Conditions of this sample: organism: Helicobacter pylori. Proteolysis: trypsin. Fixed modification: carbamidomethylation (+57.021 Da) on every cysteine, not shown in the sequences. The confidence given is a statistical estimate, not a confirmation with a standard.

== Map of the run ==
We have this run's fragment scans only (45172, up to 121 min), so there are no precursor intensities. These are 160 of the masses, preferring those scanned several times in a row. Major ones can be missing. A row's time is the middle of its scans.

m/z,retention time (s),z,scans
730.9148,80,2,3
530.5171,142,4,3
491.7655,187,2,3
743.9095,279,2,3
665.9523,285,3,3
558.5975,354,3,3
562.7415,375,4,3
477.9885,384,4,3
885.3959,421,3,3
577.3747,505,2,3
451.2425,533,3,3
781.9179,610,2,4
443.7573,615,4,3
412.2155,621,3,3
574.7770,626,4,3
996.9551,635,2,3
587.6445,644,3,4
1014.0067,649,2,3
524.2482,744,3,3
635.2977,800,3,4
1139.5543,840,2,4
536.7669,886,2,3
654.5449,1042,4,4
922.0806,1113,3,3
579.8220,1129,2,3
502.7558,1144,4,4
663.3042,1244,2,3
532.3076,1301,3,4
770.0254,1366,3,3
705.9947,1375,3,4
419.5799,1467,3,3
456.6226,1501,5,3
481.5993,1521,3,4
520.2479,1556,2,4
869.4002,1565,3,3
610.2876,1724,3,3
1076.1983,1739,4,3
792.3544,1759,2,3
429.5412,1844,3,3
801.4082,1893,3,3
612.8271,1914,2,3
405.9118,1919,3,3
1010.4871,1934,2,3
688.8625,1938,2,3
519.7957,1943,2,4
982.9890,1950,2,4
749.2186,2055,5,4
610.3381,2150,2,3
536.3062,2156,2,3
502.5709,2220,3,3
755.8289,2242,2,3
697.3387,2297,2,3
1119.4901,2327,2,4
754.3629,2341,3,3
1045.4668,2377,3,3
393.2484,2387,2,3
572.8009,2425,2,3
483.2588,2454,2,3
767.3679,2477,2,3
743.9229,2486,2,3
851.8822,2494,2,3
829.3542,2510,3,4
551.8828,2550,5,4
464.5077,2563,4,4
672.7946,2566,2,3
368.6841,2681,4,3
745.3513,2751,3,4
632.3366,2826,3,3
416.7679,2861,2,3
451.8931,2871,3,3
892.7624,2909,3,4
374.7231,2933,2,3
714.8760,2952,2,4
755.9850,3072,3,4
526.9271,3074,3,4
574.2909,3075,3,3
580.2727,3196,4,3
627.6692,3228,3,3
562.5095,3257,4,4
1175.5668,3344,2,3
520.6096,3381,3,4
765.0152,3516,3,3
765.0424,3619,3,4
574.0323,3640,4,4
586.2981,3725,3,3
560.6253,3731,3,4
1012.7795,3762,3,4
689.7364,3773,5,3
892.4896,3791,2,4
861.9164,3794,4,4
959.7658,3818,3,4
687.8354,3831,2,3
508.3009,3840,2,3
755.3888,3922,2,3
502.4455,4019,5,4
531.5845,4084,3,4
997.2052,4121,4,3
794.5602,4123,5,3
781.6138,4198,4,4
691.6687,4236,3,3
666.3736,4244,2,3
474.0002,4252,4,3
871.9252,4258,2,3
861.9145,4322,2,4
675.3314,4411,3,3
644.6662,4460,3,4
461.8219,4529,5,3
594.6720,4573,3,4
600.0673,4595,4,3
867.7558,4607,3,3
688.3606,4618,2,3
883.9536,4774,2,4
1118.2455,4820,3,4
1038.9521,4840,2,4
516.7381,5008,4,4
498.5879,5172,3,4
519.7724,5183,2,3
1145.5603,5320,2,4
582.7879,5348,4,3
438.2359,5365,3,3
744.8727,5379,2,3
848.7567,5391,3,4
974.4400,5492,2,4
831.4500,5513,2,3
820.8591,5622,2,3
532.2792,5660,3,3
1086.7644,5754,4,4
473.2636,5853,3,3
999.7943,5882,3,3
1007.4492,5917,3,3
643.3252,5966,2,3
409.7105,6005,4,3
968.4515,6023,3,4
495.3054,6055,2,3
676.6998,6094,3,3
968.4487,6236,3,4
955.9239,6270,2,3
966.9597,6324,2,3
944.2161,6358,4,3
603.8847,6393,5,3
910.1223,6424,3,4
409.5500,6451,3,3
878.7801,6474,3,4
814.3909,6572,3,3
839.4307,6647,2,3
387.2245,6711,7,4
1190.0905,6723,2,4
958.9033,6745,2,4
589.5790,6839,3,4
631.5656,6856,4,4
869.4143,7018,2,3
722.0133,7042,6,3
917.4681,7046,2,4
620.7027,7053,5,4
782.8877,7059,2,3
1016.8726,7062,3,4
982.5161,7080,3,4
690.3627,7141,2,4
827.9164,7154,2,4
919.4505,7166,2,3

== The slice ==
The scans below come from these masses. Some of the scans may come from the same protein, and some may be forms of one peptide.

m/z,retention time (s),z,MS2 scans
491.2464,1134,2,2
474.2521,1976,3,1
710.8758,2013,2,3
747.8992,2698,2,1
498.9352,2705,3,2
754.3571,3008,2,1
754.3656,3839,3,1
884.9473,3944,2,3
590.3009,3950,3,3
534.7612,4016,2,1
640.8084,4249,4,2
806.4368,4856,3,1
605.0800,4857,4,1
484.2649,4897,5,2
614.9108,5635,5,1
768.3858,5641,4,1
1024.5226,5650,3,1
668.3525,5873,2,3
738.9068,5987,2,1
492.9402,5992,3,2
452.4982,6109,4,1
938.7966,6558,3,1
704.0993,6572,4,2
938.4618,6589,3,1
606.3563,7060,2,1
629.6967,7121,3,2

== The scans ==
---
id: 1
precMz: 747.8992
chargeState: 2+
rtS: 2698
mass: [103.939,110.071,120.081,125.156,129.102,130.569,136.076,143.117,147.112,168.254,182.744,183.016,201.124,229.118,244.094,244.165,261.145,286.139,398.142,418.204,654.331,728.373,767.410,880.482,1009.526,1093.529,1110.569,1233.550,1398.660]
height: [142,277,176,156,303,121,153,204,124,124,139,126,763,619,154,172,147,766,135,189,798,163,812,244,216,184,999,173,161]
What each peak is:
y3 +NER: 418.20
y5 +HV: 654.33
y6 +L: 767.41
y7 +I: 880.48
y8 +E: 1009.53
y9 +T: 1110.57
b2 +VE: 229.12
b3 +G: 286.14
b7: 728.37
a2: 201.12
int NE: 244.09
imm(H): 110.07
Assignment: VEGVTEILHVNER (prob. 99%)
Source protein: Ribonuclease J (rnj, P56185)

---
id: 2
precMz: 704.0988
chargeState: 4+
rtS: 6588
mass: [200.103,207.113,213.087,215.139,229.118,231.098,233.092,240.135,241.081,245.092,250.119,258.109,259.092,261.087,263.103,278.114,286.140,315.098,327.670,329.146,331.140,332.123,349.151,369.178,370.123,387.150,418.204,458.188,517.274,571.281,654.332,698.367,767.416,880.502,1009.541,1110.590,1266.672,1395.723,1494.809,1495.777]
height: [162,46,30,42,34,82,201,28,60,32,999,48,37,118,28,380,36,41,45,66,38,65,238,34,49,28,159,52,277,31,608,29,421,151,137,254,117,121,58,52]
Relative to scan 1, the neutral mass is about 1318.58 Da heavier. Recurring here: that scan's y3, y5, y6, y7, y8 and y9.
What each peak is:
y3 +NER: 418.20
y4 +V: 517.27
y5 +H: 654.33
y5 2+: 327.67
y6 +L: 767.42
y7 +I: 880.50
y8 +E: 1009.54
y9 +T: 1110.59
y11 +GV: 1266.67
y12 +E: 1395.72
y12 2+: 698.37
b2 +NY: 278.11
b3 +A: 349.15
b2-NH3: 261.09
b3-H2O: 331.14
b3-NH3: 332.12
a2: 250.12
int AQ: 200.10
int TE-H2O: 213.09
int LD: 229.12
int TE: 231.10
int EE-H2O: 241.08
int QE: 258.11
int EE: 259.09
int VEG: 286.14
int AQE: 329.15
int QEE: 387.15
int AQEE: 458.19
Assignment: NYAQEELDNNKVEGVTEILHVNER (prob. 99%)
Source protein: a variant or close relative of Ribonuclease J (rnj, P56185)

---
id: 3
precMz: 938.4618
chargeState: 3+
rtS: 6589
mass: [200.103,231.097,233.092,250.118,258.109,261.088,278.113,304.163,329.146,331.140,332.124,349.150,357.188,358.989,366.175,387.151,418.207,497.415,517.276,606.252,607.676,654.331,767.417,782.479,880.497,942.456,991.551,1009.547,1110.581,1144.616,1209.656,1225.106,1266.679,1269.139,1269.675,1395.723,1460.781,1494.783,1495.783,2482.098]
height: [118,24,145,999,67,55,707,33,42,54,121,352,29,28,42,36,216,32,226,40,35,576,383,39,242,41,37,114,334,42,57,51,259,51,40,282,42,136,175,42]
Same neutral mass as scan 2, at another charge and at about the same time. The peaks in common include that scan's y4, y5, y6, y7, y8, y9, y11 and y12.
What each peak is:
y2 +ER: 304.16
y3 +N: 418.21
y4 +V: 517.28
y5 +H: 654.33
y6 +L: 767.42
y7 +I: 880.50
y8 +E: 1009.55
y9 +T: 1110.58
y10 +V: 1209.66
y11 +G: 1266.68
y12 +E: 1395.72
y13 +V: 1494.78
b2 +NY: 278.11
b3 +A: 349.15
b5 +QE: 606.25
b2-NH3: 261.09
b3-H2O: 331.14
b3-NH3: 332.12
a2: 250.12
int AQ: 200.10
int TE: 231.10
int QE: 258.11
int AQE: 329.15
int NNK: 357.19
int QEE: 387.15
y13 isotope: 1495.78
Assignment: NYAQEELDNNKVEGVTEILHVNER (prob. 99%)
Source protein: a variant or close relative of Ribonuclease J (rnj, P56185)

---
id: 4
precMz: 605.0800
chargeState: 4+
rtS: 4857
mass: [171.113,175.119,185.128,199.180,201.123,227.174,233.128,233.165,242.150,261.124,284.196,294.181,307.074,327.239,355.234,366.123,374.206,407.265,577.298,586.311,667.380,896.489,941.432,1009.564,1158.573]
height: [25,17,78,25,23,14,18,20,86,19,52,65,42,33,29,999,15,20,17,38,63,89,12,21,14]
What each peak is:
y2 +FK: 294.18
y3 +L: 407.27
y5 +PY: 667.38
y8 +GAT: 896.49
y9 +I: 1009.56
b2 +IA: 185.13
b3 +G: 242.15
b4 +I: 355.23
a4: 327.24
int GII: 284.20
int PYL: 374.21
Assignment: IAGIIITHAHEDHIGATPYLFK (prob. 90%)
Source protein: Ribonuclease J (rnj, P56185)

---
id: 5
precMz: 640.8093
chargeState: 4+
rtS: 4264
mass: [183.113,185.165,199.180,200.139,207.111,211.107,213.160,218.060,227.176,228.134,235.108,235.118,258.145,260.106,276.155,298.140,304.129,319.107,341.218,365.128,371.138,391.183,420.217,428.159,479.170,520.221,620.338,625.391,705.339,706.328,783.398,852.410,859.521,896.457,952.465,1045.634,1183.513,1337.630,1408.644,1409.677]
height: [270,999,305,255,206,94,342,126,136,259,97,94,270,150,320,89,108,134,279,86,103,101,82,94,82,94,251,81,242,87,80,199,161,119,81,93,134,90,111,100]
What each peak is:
y2 +EK: 276.16
y3 +D: 391.18
y4 +E: 520.22
y6 +GK: 705.34
y7 +F: 852.41
y12: 1337.63
y13 +A: 1408.64
b2 +IV: 213.16
b3 +Q: 341.22
b13: 1409.68
y2-H2O: 258.15
a2: 185.17
int VQ-CO: 200.14
int CG: 218.06
int VQ: 228.13
int PH: 235.12
int VC: 260.11
int CGF: 365.13
int CGFN: 479.17
Assignment: IVQVCGFNPHAGEEGLFGKEDEK (prob. 90%)
Source protein: 4-hydroxythreonine-4-phosphate dehydrogenase (pdxA, A0AAE7AMK7)

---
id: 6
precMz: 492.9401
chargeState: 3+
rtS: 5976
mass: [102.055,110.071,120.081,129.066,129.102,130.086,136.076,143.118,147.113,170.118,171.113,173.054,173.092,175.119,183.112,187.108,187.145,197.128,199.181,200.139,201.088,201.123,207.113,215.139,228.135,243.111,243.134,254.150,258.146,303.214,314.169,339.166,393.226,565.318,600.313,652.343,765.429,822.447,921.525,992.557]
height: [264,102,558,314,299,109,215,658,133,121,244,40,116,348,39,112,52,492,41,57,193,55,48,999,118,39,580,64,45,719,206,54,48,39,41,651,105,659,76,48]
What each peak is:
y1 +R: 175.12
y2 +K: 303.21
y4 +FD: 565.32
y5 +S: 652.34
y6 +I: 765.43
y7 +G: 822.45
y8 +V: 921.53
y9 +A: 992.56
b2 +EI: 243.13
a1: 102.06
a2: 215.14
int AV-CO: 143.12
int AV: 171.11
int EA-CO: 173.09
int IS-H2O: 183.11
int EA: 201.09
int IS: 201.12
int AVG: 228.14
int GIS: 258.15
int LEA: 314.17
imm(F): 120.08
Assignment: EILEAVGISFDKR (prob. 99%)
Source protein: Small ribosomal subunit protein uS13 (rpsM, P56020)

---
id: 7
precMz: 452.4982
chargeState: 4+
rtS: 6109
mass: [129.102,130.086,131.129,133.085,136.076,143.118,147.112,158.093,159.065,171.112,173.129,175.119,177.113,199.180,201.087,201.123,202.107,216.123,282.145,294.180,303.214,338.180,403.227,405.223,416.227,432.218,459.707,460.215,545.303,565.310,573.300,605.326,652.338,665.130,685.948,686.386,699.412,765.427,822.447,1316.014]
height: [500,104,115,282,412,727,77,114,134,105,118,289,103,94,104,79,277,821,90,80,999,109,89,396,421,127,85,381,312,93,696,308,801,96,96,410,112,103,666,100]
Against scan 6, this peptide measures about 330.17 Da heavier. Shared peaks include scan 6's y1, y2, y4, y5, y6 and y7. Moved by the same mass: scan 6's b2 to 573.30 (b5 here).
What each peak is:
y1 +R: 175.12
y2 +K: 303.21
y4 +FD: 565.31
y5 +S: 652.34
y6 +I: 765.43
y7 +G: 822.45
b4: 460.22
b5 +I: 573.30
b6 +L: 686.39
y1-NH3: 158.09
a4: 432.22
a5: 545.30
int AV-CO: 143.12
int AV: 171.11
int IS-CO: 173.13
int EA: 201.09
int IS: 201.12
Assignment: SSREILEAVGISFDKR (prob. 99%)
Source protein: Small ribosomal subunit protein uS13 (rpsM, P56020)

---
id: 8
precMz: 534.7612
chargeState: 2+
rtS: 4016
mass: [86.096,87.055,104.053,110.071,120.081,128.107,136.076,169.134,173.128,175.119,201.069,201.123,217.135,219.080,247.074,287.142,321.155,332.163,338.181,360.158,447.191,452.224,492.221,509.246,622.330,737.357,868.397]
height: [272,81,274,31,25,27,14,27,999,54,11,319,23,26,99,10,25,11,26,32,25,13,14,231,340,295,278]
What each peak is:
y1 +R: 175.12
y2 +Y: 338.18
y3 +N: 452.22
y4 +G: 509.25
y5 +L: 622.33
y6 +D: 737.36
y7 +M: 868.40
b2 +SL: 201.12
b3 +M: 332.16
b4 +D: 447.19
y2-NH3: 321.16
y4-NH3: 492.22
a2: 173.13
int MD-CO: 219.08
int MD: 247.07
int LMD: 360.16
imm(L/I): 86.10
imm(N): 87.06
imm(M): 104.05
imm(Y): 136.08
Assignment: SLMDLGNYR (prob. 99%)
Source protein: Small ribosomal subunit protein uS13 (rpsM, P56020)

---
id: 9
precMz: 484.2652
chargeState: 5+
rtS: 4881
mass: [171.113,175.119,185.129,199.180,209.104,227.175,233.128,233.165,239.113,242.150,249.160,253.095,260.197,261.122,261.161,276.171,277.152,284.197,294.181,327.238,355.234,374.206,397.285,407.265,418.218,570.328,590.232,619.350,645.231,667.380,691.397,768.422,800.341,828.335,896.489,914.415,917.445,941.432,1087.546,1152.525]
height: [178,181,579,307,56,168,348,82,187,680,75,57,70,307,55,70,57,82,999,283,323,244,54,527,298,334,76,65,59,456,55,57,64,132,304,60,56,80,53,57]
The same neutral mass as scan 4, at another charge and at about the same time. Recurring here: scan 4's b2, b3, b4, y2, y3, y5 and y8.
What each peak is:
y2 +FK: 294.18
y3 +L: 407.27
y4 +Y: 570.33
y5 +P: 667.38
y6 +T: 768.42
y8 +GA: 896.49
b2 +IA: 185.13
b3 +G: 242.15
b4 +I: 355.23
y2-H2O: 276.17
y2-NH3: 277.15
a4: 327.24
int GI: 171.11
int II-CO: 199.18
int HA: 209.10
int II: 227.18
int PY-CO: 233.13
int LF-CO: 233.17
int TH: 239.11
int DH: 253.10
int PY: 261.12
int LF: 261.16
int GII: 284.20
int PYL: 374.21
Assignment: IAGIIITHAHEDHIGATPYLFK (prob. 90%)
Source protein: Ribonuclease J (rnj, P56185)

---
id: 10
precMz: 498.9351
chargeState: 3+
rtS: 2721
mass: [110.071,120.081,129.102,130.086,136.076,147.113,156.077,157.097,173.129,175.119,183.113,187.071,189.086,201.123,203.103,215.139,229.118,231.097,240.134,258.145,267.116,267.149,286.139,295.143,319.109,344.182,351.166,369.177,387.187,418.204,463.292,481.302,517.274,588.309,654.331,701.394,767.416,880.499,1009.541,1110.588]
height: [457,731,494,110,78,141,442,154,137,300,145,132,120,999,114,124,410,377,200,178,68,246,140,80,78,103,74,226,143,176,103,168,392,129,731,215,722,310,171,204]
Same neutral mass as scan 1, at another charge and at about the same time. The peaks in common include scan 1's b2, b3, y3, y5, y6, y7, y8 and y9.
What each peak is:
y1 +R: 175.12
y3 +NE: 418.20
y4 +V: 517.27
y5 +H: 654.33
y6 +L: 767.42
y7 +I: 880.50
y8 +E: 1009.54
y9 +T: 1110.59
b2 +VE: 229.12
b3 +G: 286.14
a2: 201.12
a3: 258.15
int GV-CO: 129.10
int GV: 157.10
int EG: 187.07
int TE-CO: 203.10
int TE: 231.10
int TEI: 344.18
int EGVT: 387.19
imm(H): 110.07
Assignment: VEGVTEILHVNER (prob. 99%)
Source protein: Ribonuclease J (rnj, P56185)

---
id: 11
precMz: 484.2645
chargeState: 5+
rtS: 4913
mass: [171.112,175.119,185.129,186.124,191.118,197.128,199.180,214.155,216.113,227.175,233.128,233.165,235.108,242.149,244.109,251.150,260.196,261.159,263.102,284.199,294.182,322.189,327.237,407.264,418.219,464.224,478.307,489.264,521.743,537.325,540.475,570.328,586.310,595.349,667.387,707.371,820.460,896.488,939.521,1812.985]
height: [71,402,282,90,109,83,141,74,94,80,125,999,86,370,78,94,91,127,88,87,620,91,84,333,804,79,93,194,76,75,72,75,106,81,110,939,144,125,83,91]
The same precursor as scan 9. Recurring here: scan 9's b2, b3, y2, y3, y4, y5 and y8.
What each peak is:
y2 +FK: 294.18
y3 +L: 407.26
y4 +Y: 570.33
y5 +P: 667.39
y8 +GAT: 896.49
b2 +IA: 185.13
b3 +G: 242.15
a3: 214.16
int GII: 284.20
Assignment: IAGIIITHAHEDHIGATPYLFK (prob. 90%)
Source protein: Ribonuclease J (rnj, P56185)

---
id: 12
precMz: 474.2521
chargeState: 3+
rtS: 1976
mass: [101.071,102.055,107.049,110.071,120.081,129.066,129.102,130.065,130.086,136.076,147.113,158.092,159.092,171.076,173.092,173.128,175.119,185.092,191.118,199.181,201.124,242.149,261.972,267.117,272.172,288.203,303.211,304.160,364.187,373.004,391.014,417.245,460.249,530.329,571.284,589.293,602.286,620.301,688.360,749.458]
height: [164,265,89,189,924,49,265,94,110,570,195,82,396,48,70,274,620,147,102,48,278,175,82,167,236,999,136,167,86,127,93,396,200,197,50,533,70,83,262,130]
What each peak is:
y1 +R: 175.12
y2 +L: 288.20
y4 +GD: 460.25
y5 +E: 589.29
y6 +V: 688.36
b2 +IQ: 242.15
b5 +QSY: 620.30
y1-NH3: 158.09
y5-H2O: 571.28
b5-H2O: 602.29
int SYL: 364.19
imm(Q): 101.07
imm(E): 102.06
imm(Y): 136.08
Assignment: IQQSYLVEGDLR (prob. 99%)
Source protein: Small ribosomal subunit protein uS13 (rpsM, P56020)

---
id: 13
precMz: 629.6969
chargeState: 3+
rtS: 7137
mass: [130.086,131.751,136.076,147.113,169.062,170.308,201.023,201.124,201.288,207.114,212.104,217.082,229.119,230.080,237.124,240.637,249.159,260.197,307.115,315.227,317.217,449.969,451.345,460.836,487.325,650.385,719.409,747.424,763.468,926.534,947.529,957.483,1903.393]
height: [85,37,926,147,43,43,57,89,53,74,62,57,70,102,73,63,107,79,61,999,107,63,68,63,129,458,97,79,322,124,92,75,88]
What each peak is:
y1 +K: 147.11
y2 +L: 260.20
y3 +G: 317.22
y5 +GI: 487.33
y6 +Y: 650.39
y7 +I: 763.47
y8 +Y: 926.53
b6: 747.42
y1-NH3: 130.09
int VE-CO: 201.12
int VE: 229.12
imm(Y): 136.08
Assignment: KRVEYALTYIYGIGLK (prob. 99%)
Source protein: Small ribosomal subunit protein uS13 (rpsM, P56020)

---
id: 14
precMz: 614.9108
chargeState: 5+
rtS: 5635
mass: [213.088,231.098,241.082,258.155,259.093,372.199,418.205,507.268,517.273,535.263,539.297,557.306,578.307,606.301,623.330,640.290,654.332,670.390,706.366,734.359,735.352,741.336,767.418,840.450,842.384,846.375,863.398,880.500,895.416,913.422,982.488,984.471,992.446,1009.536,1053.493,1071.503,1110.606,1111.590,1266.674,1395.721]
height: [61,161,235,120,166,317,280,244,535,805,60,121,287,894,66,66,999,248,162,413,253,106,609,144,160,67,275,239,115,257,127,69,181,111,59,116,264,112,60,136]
Compared with scan 2, the neutral mass is about 257.15 Da heavier. Shared peaks include scan 2's y3, y4, y5, y6, y7, y8, y11 and y12. Shifted by that mass: that scan's b2 to 535.26 (b4 here), b3 to 606.30 (b5 here).
What each peak is:
y3 +NER: 418.21
y4 +V: 517.27
y5 +H: 654.33
y6 +L: 767.42
y7 +I: 880.50
y8 +E: 1009.54
y11 +GVT: 1266.67
y12 +E: 1395.72
b2 +TR: 258.16
b3 +N: 372.20
b4 +Y: 535.26
b5 +A: 606.30
b6 +Q: 734.36
b7 +E: 863.40
b8 +E: 992.45
b7-NH3: 846.38
a4: 507.27
a5: 578.31
a6: 706.37
int TE-H2O: 213.09
int TE: 231.10
int EE-H2O: 241.08
int EE: 259.09
Assignment: TRNYAQEELDNNKVEGVTEILHVNER (prob. 99%)
Source protein: a variant or close relative of Ribonuclease J (rnj, P56185)
Another precursor seems to contribute: ERGITITSAATTCFWK/3 at m/z 614.65, with b5 557.31, y4 640.29, b6 670.39, y5 741.34, y6 842.38, y7 913.42

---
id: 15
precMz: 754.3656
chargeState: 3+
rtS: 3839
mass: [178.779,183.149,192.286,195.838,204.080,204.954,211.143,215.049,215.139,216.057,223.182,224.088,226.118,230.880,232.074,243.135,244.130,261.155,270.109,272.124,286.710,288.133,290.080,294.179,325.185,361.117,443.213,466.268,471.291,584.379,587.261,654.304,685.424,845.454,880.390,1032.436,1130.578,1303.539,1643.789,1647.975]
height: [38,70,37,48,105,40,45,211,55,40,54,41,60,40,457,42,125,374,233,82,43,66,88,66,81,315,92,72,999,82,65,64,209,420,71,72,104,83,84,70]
What each peak is:
y2 +NK: 261.16
y4 +PI: 471.29
y5 +L: 584.38
y6 +T: 685.42
y7 +C: 845.45
y10 +DGI: 1130.58
b2 +AC: 232.07
b3 +E: 361.12
b9: 1032.44
b12 +VDG: 1303.54
y2-NH3: 244.13
a2: 204.08
int LP-CO: 183.15
int LP: 211.14
int TL: 215.14
int EL: 243.14
int VDG: 272.12
int CE: 290.08
int PIN: 325.19
Assignment: ACELADDKEVDGICTLPINK (prob. 99%)
Source protein: 4-hydroxythreonine-4-phosphate dehydrogenase (pdxA, A0AAE7AMK7)

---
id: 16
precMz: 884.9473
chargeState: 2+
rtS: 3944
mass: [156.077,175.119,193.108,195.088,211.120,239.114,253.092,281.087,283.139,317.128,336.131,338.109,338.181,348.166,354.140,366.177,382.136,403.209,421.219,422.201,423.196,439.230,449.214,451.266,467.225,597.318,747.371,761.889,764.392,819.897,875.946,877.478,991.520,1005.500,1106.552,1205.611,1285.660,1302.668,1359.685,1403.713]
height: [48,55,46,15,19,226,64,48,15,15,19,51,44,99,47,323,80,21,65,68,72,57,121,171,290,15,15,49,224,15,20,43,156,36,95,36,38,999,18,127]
What each peak is:
y1 +R: 175.12
y2 +Y: 338.18
y3 +L: 451.27
y6 +PTD: 764.39
y7 +L: 877.48
y8 +N: 991.52
y9 +D: 1106.55
y10 +V: 1205.61
y11 +P: 1302.67
y12 +T: 1403.71
b3 +IDH: 366.18
b4 +T: 467.23
b9: 1005.50
y6-NH3: 747.37
y13-H2O 2+: 761.89
y14-NH3 2+: 819.90
b3-H2O: 348.17
b4-H2O: 449.21
a4: 439.23
prec-H2O 2+: 875.95
int HT-CO: 211.12
int HT: 239.11
int DH: 253.09
int DHT-H2O: 336.13
int DHT: 354.14
Assignment: IDHTPVDNLPTDLYR (prob. 99%)
Source protein: Ribonuclease J (rnj, P56185)

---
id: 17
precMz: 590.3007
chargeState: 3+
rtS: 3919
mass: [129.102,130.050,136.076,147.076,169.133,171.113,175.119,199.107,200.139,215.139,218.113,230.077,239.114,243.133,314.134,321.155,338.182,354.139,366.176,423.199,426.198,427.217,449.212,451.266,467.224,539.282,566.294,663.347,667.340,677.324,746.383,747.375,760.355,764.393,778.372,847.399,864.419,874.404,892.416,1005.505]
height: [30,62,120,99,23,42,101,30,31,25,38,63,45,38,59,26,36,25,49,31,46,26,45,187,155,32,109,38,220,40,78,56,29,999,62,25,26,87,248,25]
The same neutral mass as scan 16, in a different charge state and at about the same time. Shared peaks include that scan's b3, b4, b9, y1, y2, y3 and y6.
What each peak is:
y1 +R: 175.12
y2 +Y: 338.18
y3 +L: 451.27
y4 +D: 566.29
y5 +T: 667.34
y6 +P: 764.39
b3 +IDH: 366.18
b4 +T: 467.22
b6 +PV: 663.35
b7 +D: 778.37
b8 +N: 892.42
b9 +L: 1005.51
y2-NH3: 321.16
y6-H2O: 746.38
b4-H2O: 449.21
b7-H2O: 760.36
b8-H2O: 874.40
a8: 864.42
int TP-CO: 171.11
int TP: 199.11
int DN: 230.08
int HT: 239.11
int PTD: 314.13
int DHT: 354.14
int PVDN: 426.20
int LPTD: 427.22
int PVDNL: 539.28
imm(Y): 136.08
Assignment: IDHTPVDNLPTDLYR (prob. 99%)
Source protein: Ribonuclease J (rnj, P56185)

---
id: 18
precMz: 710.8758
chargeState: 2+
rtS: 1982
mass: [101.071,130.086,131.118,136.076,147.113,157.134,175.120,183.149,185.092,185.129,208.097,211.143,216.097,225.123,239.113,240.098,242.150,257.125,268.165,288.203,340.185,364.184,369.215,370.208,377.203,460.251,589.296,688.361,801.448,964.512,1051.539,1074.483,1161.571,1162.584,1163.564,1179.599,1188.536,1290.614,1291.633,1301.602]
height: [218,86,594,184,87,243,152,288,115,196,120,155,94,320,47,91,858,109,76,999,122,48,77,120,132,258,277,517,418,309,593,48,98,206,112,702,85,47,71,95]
Same neutral mass as scan 12, at another charge and at about the same time. The peaks in common include that scan's b2, y1, y2, y4, y5 and y6.
What each peak is:
y1 +R: 175.12
y2 +L: 288.20
y4 +GD: 460.25
y5 +E: 589.30
y6 +V: 688.36
y7 +L: 801.45
y8 +Y: 964.51
y9 +S: 1051.54
y10 +Q: 1179.60
b2 +IQ: 242.15
b3 +Q: 370.21
y10-NH3: 1162.58
b2-NH3: 225.12
int QS: 216.10
int QQ: 257.13
int SYL: 364.18
imm(Q): 101.07
imm(Y): 136.08
Assignment: IQQSYLVEGDLR (prob. 99%)
Source protein: Small ribosomal subunit protein uS13 (rpsM, P56020)

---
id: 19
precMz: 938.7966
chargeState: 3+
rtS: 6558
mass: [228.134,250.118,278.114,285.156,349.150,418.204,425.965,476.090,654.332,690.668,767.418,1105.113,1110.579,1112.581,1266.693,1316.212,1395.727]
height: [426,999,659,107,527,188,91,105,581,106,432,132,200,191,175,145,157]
What each peak is:
y3 +NER: 418.20
y5 +HV: 654.33
y6 +L: 767.42
y9 +TEI: 1110.58
y11 +GV: 1266.69
y12 +E: 1395.73
b2 +NY: 278.11
b3 +A: 349.15
a2: 250.12
Assignment: NYAQEELDNNKVEGVTEILHVNER at M+1 (prob. 90%)
Source protein: a variant or close relative of Ribonuclease J (rnj, P56185)

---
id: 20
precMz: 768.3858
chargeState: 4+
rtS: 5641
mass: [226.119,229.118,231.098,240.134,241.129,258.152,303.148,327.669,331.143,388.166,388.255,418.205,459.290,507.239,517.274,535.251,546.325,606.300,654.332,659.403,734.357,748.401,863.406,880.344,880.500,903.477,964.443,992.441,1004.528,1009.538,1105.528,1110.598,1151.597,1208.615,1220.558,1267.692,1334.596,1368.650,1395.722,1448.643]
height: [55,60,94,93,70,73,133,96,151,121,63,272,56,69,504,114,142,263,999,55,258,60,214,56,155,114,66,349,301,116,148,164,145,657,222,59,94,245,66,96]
The same neutral mass as scan 14, at another charge and at about the same time. Recurring here: that scan's b7, b8, y3, y4, y5, y7, y8 and y12.
What each peak is:
y3 +NER: 418.21
y4 +V: 517.27
y5 +H: 654.33
y5 2+: 327.67
y7 +IL: 880.50
y8 +E: 1009.54
y9 +T: 1110.60
y12 +EGV: 1395.72
b5: 606.30
b6 +Q: 734.36
b7 +E: 863.41
b8 +E: 992.44
b9 +L: 1105.53
b10 +D: 1220.56
b11 +N: 1334.60
b12 +N: 1448.64
b2-NH3: 241.13
a8: 964.44
int LD: 229.12
int TE: 231.10
Assignment: TRNYAQEELDNNKVEGVTEILHVNER (prob. 99%)
Source protein: a variant or close relative of Ribonuclease J (rnj, P56185)

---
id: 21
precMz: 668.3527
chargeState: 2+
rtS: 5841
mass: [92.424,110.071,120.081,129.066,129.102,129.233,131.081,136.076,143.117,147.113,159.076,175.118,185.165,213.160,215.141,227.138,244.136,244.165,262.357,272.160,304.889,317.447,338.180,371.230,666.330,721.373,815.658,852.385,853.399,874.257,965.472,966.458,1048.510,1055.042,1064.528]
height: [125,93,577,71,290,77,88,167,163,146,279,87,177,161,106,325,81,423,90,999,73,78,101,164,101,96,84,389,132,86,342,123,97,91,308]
What each peak is:
y1 +K: 147.11
y2 +P: 244.17
y6: 666.33
y8 +DA: 852.39
y9 +I: 965.47
y10 +V: 1064.53
b2 +SA: 159.08
b3 +I: 272.16
b4 +V: 371.23
y1-H2O: 129.10
y2-NH3: 227.14
a2: 131.08
int AG: 129.07
int IV-CO: 185.17
int IV: 213.16
imm(F): 120.08
Assignment: SAIVIDAGMSFPK (prob. 99%)
Source protein: Ribonuclease J (rnj, P56185)

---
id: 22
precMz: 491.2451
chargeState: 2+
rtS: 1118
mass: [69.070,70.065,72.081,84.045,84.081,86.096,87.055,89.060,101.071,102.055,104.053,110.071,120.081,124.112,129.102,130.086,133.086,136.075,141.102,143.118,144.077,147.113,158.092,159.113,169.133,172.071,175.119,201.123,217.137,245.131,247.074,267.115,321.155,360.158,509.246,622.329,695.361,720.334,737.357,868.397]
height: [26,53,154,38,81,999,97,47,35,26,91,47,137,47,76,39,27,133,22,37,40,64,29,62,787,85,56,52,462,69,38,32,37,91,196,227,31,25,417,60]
Against scan 8, this peptide measures about 87.03 Da lighter. The peaks in common include that scan's y1, y4, y5, y6 and y7. Shifted by that mass: scan 8's b3 to 245.13 (b2 here), b4 to 360.16 (b3 here).
What each peak is:
y1 +R: 175.12
y4 +GNY: 509.25
y5 +L: 622.33
y6 +D: 737.36
y7 +M: 868.40
b2 +LM: 245.13
b3 +D: 360.16
y1-NH3: 158.09
y2-NH3: 321.16
y6-NH3: 720.33
a2: 217.14
int GN-CO: 144.08
int GN: 172.07
int MD: 247.07
imm(L/I): 86.10
imm(N): 87.06
imm(M): 104.05
imm(Y): 136.08
Assignment: LMDLGNYR (prob. 99%)
Source protein: Small ribosomal subunit protein uS13 (rpsM, P56020)

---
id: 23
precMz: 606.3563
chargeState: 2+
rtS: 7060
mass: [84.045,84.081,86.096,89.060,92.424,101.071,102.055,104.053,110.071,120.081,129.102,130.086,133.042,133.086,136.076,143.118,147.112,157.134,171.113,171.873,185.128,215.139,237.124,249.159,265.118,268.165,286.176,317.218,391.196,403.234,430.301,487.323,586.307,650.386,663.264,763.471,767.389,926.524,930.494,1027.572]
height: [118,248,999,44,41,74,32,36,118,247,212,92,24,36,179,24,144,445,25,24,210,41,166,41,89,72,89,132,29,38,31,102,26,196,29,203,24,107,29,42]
Against scan 13, the neutral mass is about 675.37 Da lighter. Recurring here: scan 13's y1, y3, y5, y6 and y7.
What each peak is:
y1 +K: 147.11
y3 +GL: 317.22
y4 +I: 430.30
y5 +G: 487.32
y6 +Y: 650.39
y7 +I: 763.47
y9 +TY: 1027.57
b2 +AL: 185.13
b3 +T: 286.18
y1-H2O: 129.10
y1-NH3: 130.09
b3-H2O: 268.17
a2: 157.13
int GI-CO: 143.12
int GI: 171.11
int LT: 215.14
int TY-CO: 237.12
int TY: 265.12
int YGIG: 391.20
imm(K-NH3): 84.08
imm(L/I): 86.10
imm(Y): 136.08
Assignment: ALTYIYGIGLK (prob. 99%)
Source protein: Small ribosomal subunit protein uS13 (rpsM, P56020)

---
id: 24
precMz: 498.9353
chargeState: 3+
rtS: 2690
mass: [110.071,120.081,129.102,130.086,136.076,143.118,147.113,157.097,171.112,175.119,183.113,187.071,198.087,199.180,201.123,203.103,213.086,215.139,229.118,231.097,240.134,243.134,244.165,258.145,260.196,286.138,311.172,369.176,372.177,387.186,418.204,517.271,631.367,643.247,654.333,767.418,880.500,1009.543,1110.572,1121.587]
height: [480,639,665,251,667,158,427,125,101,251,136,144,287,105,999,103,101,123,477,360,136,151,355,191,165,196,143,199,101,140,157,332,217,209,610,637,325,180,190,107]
Same neutral mass as scan 1, at another charge and at about the same time. Shared peaks include that scan's b2, b3, y3, y5, y6, y7 and y8.
What each peak is:
y1 +R: 175.12
y3 +NE: 418.20
y4 +V: 517.27
y5 +H: 654.33
y6 +L: 767.42
y7 +I: 880.50
y8 +E: 1009.54
b2 +VE: 229.12
b3 +G: 286.14
a2: 201.12
a3: 258.15
int GV-CO: 129.10
int GV: 157.10
int EG: 187.07
int TE-CO: 203.10
int TE-H2O: 213.09
int EI-CO: 215.14
int TE: 231.10
int EI: 243.13
int EGVT: 387.19
imm(H): 110.07
Assignment: VEGVTEILHVNER (prob. 99%)
Source protein: Ribonuclease J (rnj, P56185)

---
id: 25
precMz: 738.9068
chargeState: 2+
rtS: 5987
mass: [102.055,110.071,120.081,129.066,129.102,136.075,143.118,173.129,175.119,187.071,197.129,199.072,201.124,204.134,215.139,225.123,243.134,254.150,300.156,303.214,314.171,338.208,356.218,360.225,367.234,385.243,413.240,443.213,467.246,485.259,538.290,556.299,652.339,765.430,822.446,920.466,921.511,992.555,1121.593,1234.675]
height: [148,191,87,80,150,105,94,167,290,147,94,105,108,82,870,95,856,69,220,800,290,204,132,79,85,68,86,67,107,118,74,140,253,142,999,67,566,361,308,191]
The same neutral mass as scan 6, at another charge and at about the same time. Shared peaks include scan 6's b2, y1, y2, y5, y6, y7, y8 and y9.
What each peak is:
y1 +R: 175.12
y2 +K: 303.21
y5 +SFD: 652.34
y6 +I: 765.43
y7 +G: 822.45
y8 +V: 921.51
y9 +A: 992.56
y10 +E: 1121.59
y11 +L: 1234.68
b2 +EI: 243.13
b3 +L: 356.22
b4 +E: 485.26
b5 +A: 556.30
b2-H2O: 225.12
b3-H2O: 338.21
b4-H2O: 467.25
b5-H2O: 538.29
a1: 102.06
a2: 215.14
int IS-CO: 173.13
int IS: 201.12
int EAV: 300.16
int LEA: 314.17
int LEAV: 413.24
imm(F): 120.08
Assignment: EILEAVGISFDKR (prob. 99%)
Source protein: Small ribosomal subunit protein uS13 (rpsM, P56020)

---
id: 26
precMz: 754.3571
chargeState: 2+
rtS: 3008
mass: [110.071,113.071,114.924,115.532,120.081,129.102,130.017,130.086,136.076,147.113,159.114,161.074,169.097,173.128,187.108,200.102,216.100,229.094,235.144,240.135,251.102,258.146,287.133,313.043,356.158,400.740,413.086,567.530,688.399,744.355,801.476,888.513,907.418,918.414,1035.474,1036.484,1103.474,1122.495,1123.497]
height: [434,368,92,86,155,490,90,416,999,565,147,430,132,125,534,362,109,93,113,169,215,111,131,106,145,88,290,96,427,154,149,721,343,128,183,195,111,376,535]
What each peak is:
y1 +K: 147.11
y6: 744.36
y7 +Y: 907.42
y9 +GA: 1035.47
y10 +S: 1122.50
b2 +VS: 187.11
b3 +A: 258.15
y1-H2O: 129.10
y1-NH3: 130.09
b2-H2O: 169.10
b3-H2O: 240.14
a2: 159.11
int AQ: 200.10
int QS: 216.10
int YS: 251.10
int SAQ: 287.13
imm(F): 120.08
imm(Y): 136.08
y9 isotope: 1036.48
Assignment: VSAQSGAYSFESFK (prob. 99%)
Source protein: 4-hydroxythreonine-4-phosphate dehydrogenase (pdxA, A0AAE7AMK7)

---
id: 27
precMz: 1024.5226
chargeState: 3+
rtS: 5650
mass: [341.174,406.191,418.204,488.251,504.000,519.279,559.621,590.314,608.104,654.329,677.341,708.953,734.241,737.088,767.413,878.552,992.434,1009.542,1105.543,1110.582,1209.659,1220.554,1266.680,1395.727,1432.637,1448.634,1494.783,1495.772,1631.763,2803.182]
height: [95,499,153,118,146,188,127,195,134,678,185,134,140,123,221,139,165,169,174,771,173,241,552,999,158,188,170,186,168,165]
What each peak is:
y3 +NER: 418.20
y5 +HV: 654.33
y6 +L: 767.41
y8 +EI: 1009.54
y9 +T: 1110.58
y10 +V: 1209.66
y11 +G: 1266.68
y12 +E: 1395.73
y13 +V: 1494.78
b8: 992.43
b9 +L: 1105.54
b10 +D: 1220.55
b12 +NN: 1448.63
Assignment: TRNYAQEELDNNKVEGVTEILHVNER at M+1 (prob. 90%)
Source protein: a variant or close relative of Ribonuclease J (rnj, P56185)

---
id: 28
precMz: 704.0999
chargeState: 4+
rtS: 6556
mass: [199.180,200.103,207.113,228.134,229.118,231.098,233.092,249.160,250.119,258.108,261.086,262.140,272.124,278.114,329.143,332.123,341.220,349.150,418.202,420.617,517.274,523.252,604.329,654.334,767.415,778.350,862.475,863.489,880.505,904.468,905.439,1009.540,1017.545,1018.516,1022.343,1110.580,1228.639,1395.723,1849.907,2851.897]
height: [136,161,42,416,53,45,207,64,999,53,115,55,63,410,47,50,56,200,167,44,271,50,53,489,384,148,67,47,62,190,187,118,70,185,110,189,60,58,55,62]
Same precursor as scan 2. Shared peaks include that scan's y3, y4, y5, y6, y7, y8, y9 and y12.
What each peak is:
y3 +NER: 418.20
y4 +V: 517.27
y5 +H: 654.33
y6 +L: 767.42
y7 +I: 880.51
y8 +E: 1009.54
y9 +T: 1110.58
y12 +EGV: 1395.72
b2 +NY: 278.11
b3 +A: 349.15
y7-H2O: 862.48
b2-NH3: 261.09
b3-NH3: 332.12
a2: 250.12
int AQ: 200.10
int LD: 229.12
int TE: 231.10
int QE: 258.11
int AQE: 329.14
Assignment: NYAQEELDNNKVEGVTEILHVNER (prob. 90%)
Source protein: a variant or close relative of Ribonuclease J (rnj, P56185)

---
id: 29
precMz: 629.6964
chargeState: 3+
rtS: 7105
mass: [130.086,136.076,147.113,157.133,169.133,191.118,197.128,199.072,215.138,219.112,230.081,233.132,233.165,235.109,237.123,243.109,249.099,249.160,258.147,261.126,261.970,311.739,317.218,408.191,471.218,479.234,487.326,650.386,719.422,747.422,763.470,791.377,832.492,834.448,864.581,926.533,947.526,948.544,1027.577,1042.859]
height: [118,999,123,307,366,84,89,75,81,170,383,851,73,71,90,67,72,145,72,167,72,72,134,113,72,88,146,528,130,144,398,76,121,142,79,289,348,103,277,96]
Same precursor as scan 13. The peaks in common include that scan's y1, y3, y5, y6, y7 and y8.
What each peak is:
y1 +K: 147.11
y3 +GL: 317.22
y5 +GI: 487.33
y6 +Y: 650.39
y7 +I: 763.47
y8 +Y: 926.53
y9 +T: 1027.58
y1-NH3: 130.09
int LT-H2O: 197.13
int LT: 215.14
int YA: 235.11
imm(Y): 136.08
Assignment: KRVEYALTYIYGIGLK (prob. 99%)
Source protein: Small ribosomal subunit protein uS13 (rpsM, P56020)

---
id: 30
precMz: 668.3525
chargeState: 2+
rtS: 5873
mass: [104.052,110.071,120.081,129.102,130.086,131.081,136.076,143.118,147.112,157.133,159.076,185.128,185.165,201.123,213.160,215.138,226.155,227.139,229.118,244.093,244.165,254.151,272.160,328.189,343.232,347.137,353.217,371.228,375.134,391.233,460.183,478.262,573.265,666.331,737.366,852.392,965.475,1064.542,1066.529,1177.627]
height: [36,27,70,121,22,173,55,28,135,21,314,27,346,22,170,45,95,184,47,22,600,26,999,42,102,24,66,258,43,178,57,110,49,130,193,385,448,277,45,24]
Same precursor as scan 21. Recurring here: scan 21's b3, b4, y1, y2, y6, y8, y9 and y10.
What each peak is:
y1 +K: 147.11
y2 +P: 244.17
y3 +F: 391.23
y4 +S: 478.26
y6 +GM: 666.33
y7 +A: 737.37
y8 +D: 852.39
y9 +I: 965.48
y10 +V: 1064.54
y11 +I: 1177.63
b2 +SA: 159.08
b3 +I: 272.16
b4 +V: 371.23
y1-H2O: 129.10
y1-NH3: 130.09
y2-H2O: 226.16
y2-NH3: 227.14
b3-H2O: 254.15
b4-H2O: 353.22
a2: 131.08
a4: 343.23
int AI-CO: 157.13
int AI: 185.13
int IV-CO: 185.17
int ID-CO: 201.12
int IV: 213.16
int ID: 229.12
int DAG: 244.09
int VID: 328.19
int AGMS: 347.14
int DAGM: 375.13
imm(M): 104.05
imm(F): 120.08
Assignment: SAIVIDAGMSFPK (prob. 99%)
Source protein: Ribonuclease J (rnj, P56185)

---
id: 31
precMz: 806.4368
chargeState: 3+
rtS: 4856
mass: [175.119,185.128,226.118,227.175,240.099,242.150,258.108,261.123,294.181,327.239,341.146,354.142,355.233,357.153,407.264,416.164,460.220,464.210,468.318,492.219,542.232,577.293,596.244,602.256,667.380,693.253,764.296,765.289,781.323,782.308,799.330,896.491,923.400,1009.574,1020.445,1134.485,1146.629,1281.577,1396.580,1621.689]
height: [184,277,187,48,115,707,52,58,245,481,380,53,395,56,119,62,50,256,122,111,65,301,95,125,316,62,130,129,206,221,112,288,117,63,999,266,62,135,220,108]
The same neutral mass as scan 9, at another charge and at about the same time. Shared peaks include that scan's b2, b3, b4, y2, y3, y5 and y8.
What each peak is:
y2 +FK: 294.18
y3 +L: 407.26
y5 +PY: 667.38
y8 +GAT: 896.49
y9 +I: 1009.57
y10 +H: 1146.63
b2 +IA: 185.13
b3 +G: 242.15
b4 +I: 355.23
b5 +I: 468.32
a4: 327.24
Assignment: IAGIIITHAHEDHIGATPYLFK (prob. 90%)
Source protein: Ribonuclease J (rnj, P56185)

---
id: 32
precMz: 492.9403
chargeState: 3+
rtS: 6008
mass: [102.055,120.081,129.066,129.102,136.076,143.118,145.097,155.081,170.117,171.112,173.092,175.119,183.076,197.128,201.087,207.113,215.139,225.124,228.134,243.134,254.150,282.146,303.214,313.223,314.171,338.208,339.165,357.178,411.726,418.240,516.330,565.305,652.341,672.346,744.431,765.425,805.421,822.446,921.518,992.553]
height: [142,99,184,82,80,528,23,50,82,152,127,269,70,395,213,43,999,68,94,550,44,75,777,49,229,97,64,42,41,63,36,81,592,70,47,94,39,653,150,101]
Same neutral mass as scan 25, in a different charge state and at about the same time. The peaks in common include that scan's b2, y1, y2, y5, y6, y7, y8 and y9.
What each peak is:
y1 +R: 175.12
y2 +K: 303.21
y3 +D: 418.24
y4 +F: 565.31
y5 +S: 652.34
y6 +I: 765.43
y7 +G: 822.45
y7 2+: 411.73
y8 +V: 921.52
y9 +A: 992.55
b2 +EI: 243.13
y7-NH3: 805.42
b2-H2O: 225.12
b3-H2O: 338.21
a1: 102.06
a2: 215.14
int AV-CO: 143.12
int AV: 171.11
int EA-CO: 173.09
int EA-H2O: 183.08
int EA: 201.09
int AVG: 228.13
int LEA: 314.17
int EAVG: 357.18
imm(F): 120.08
Assignment: EILEAVGISFDKR (prob. 99%)
Source protein: Small ribosomal subunit protein uS13 (rpsM, P56020)

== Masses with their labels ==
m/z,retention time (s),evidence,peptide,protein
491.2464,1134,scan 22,LMDLGNYR,rpsM
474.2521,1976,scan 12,IQQSYLVEGDLR,rpsM
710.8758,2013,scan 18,IQQSYLVEGDLR,rpsM
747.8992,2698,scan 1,VEGVTEILHVNER,rnj
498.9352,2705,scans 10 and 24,VEGVTEILHVNER,rnj
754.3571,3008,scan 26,VSAQSGAYSFESFK,pdxA
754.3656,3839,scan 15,ACELADDKEVDGICTLPINK,pdxA
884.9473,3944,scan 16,IDHTPVDNLPTDLYR,rnj
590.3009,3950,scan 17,IDHTPVDNLPTDLYR,rnj
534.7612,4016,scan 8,SLMDLGNYR,rpsM
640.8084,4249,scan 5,IVQVCGFNPHAGEEGLFGKEDEK,pdxA
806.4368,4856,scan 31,IAGIIITHAHEDHIGATPYLFK,rnj
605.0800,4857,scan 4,IAGIIITHAHEDHIGATPYLFK,rnj
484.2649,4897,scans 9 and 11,IAGIIITHAHEDHIGATPYLFK,rnj
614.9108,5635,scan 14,TRNYAQEELDNNKVEGVTEILHVNER,a variant or close relative of rnj
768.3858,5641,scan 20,TRNYAQEELDNNKVEGVTEILHVNER,a variant or close relative of rnj
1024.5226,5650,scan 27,TRNYAQEELDNNKVEGVTEILHVNER at M+1,a variant or close relative of rnj
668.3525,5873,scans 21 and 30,SAIVIDAGMSFPK,rnj
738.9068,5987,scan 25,EILEAVGISFDKR,rpsM
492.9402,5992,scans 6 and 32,EILEAVGISFDKR,rpsM
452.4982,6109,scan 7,SSREILEAVGISFDKR,rpsM
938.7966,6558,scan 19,NYAQEELDNNKVEGVTEILHVNER at M+1,a variant or close relative of rnj
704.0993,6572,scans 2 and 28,NYAQEELDNNKVEGVTEILHVNER,a variant or close relative of rnj
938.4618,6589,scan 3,NYAQEELDNNKVEGVTEILHVNER,a variant or close relative of rnj
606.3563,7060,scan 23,ALTYIYGIGLK,rpsM
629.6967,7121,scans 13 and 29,KRVEYALTYIYGIGLK,rpsM

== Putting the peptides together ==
- Scans 1, 2, 3, 4, 9, 10, 11, 14, 16, 17, 19, 20, 21, 24, 27, 28, 30 and 31: 6 peptides of Ribonuclease J (rnj, P56185) or of its close relatives.
- Scans 5, 15 and 26: 3 peptides of 4-hydroxythreonine-4-phosphate dehydrogenase (pdxA, A0AAE7AMK7). These scans cover residues 79-92, 94-113 and 186-208 of its 307 residues.
- Scans 6, 7, 8, 12, 13, 18, 22, 23, 25, 29 and 32: 7 peptides of Small ribosomal subunit protein uS13 (rpsM, P56020). These scans cover residues 13-44, 60-71 and 80-88 of its 120 residues.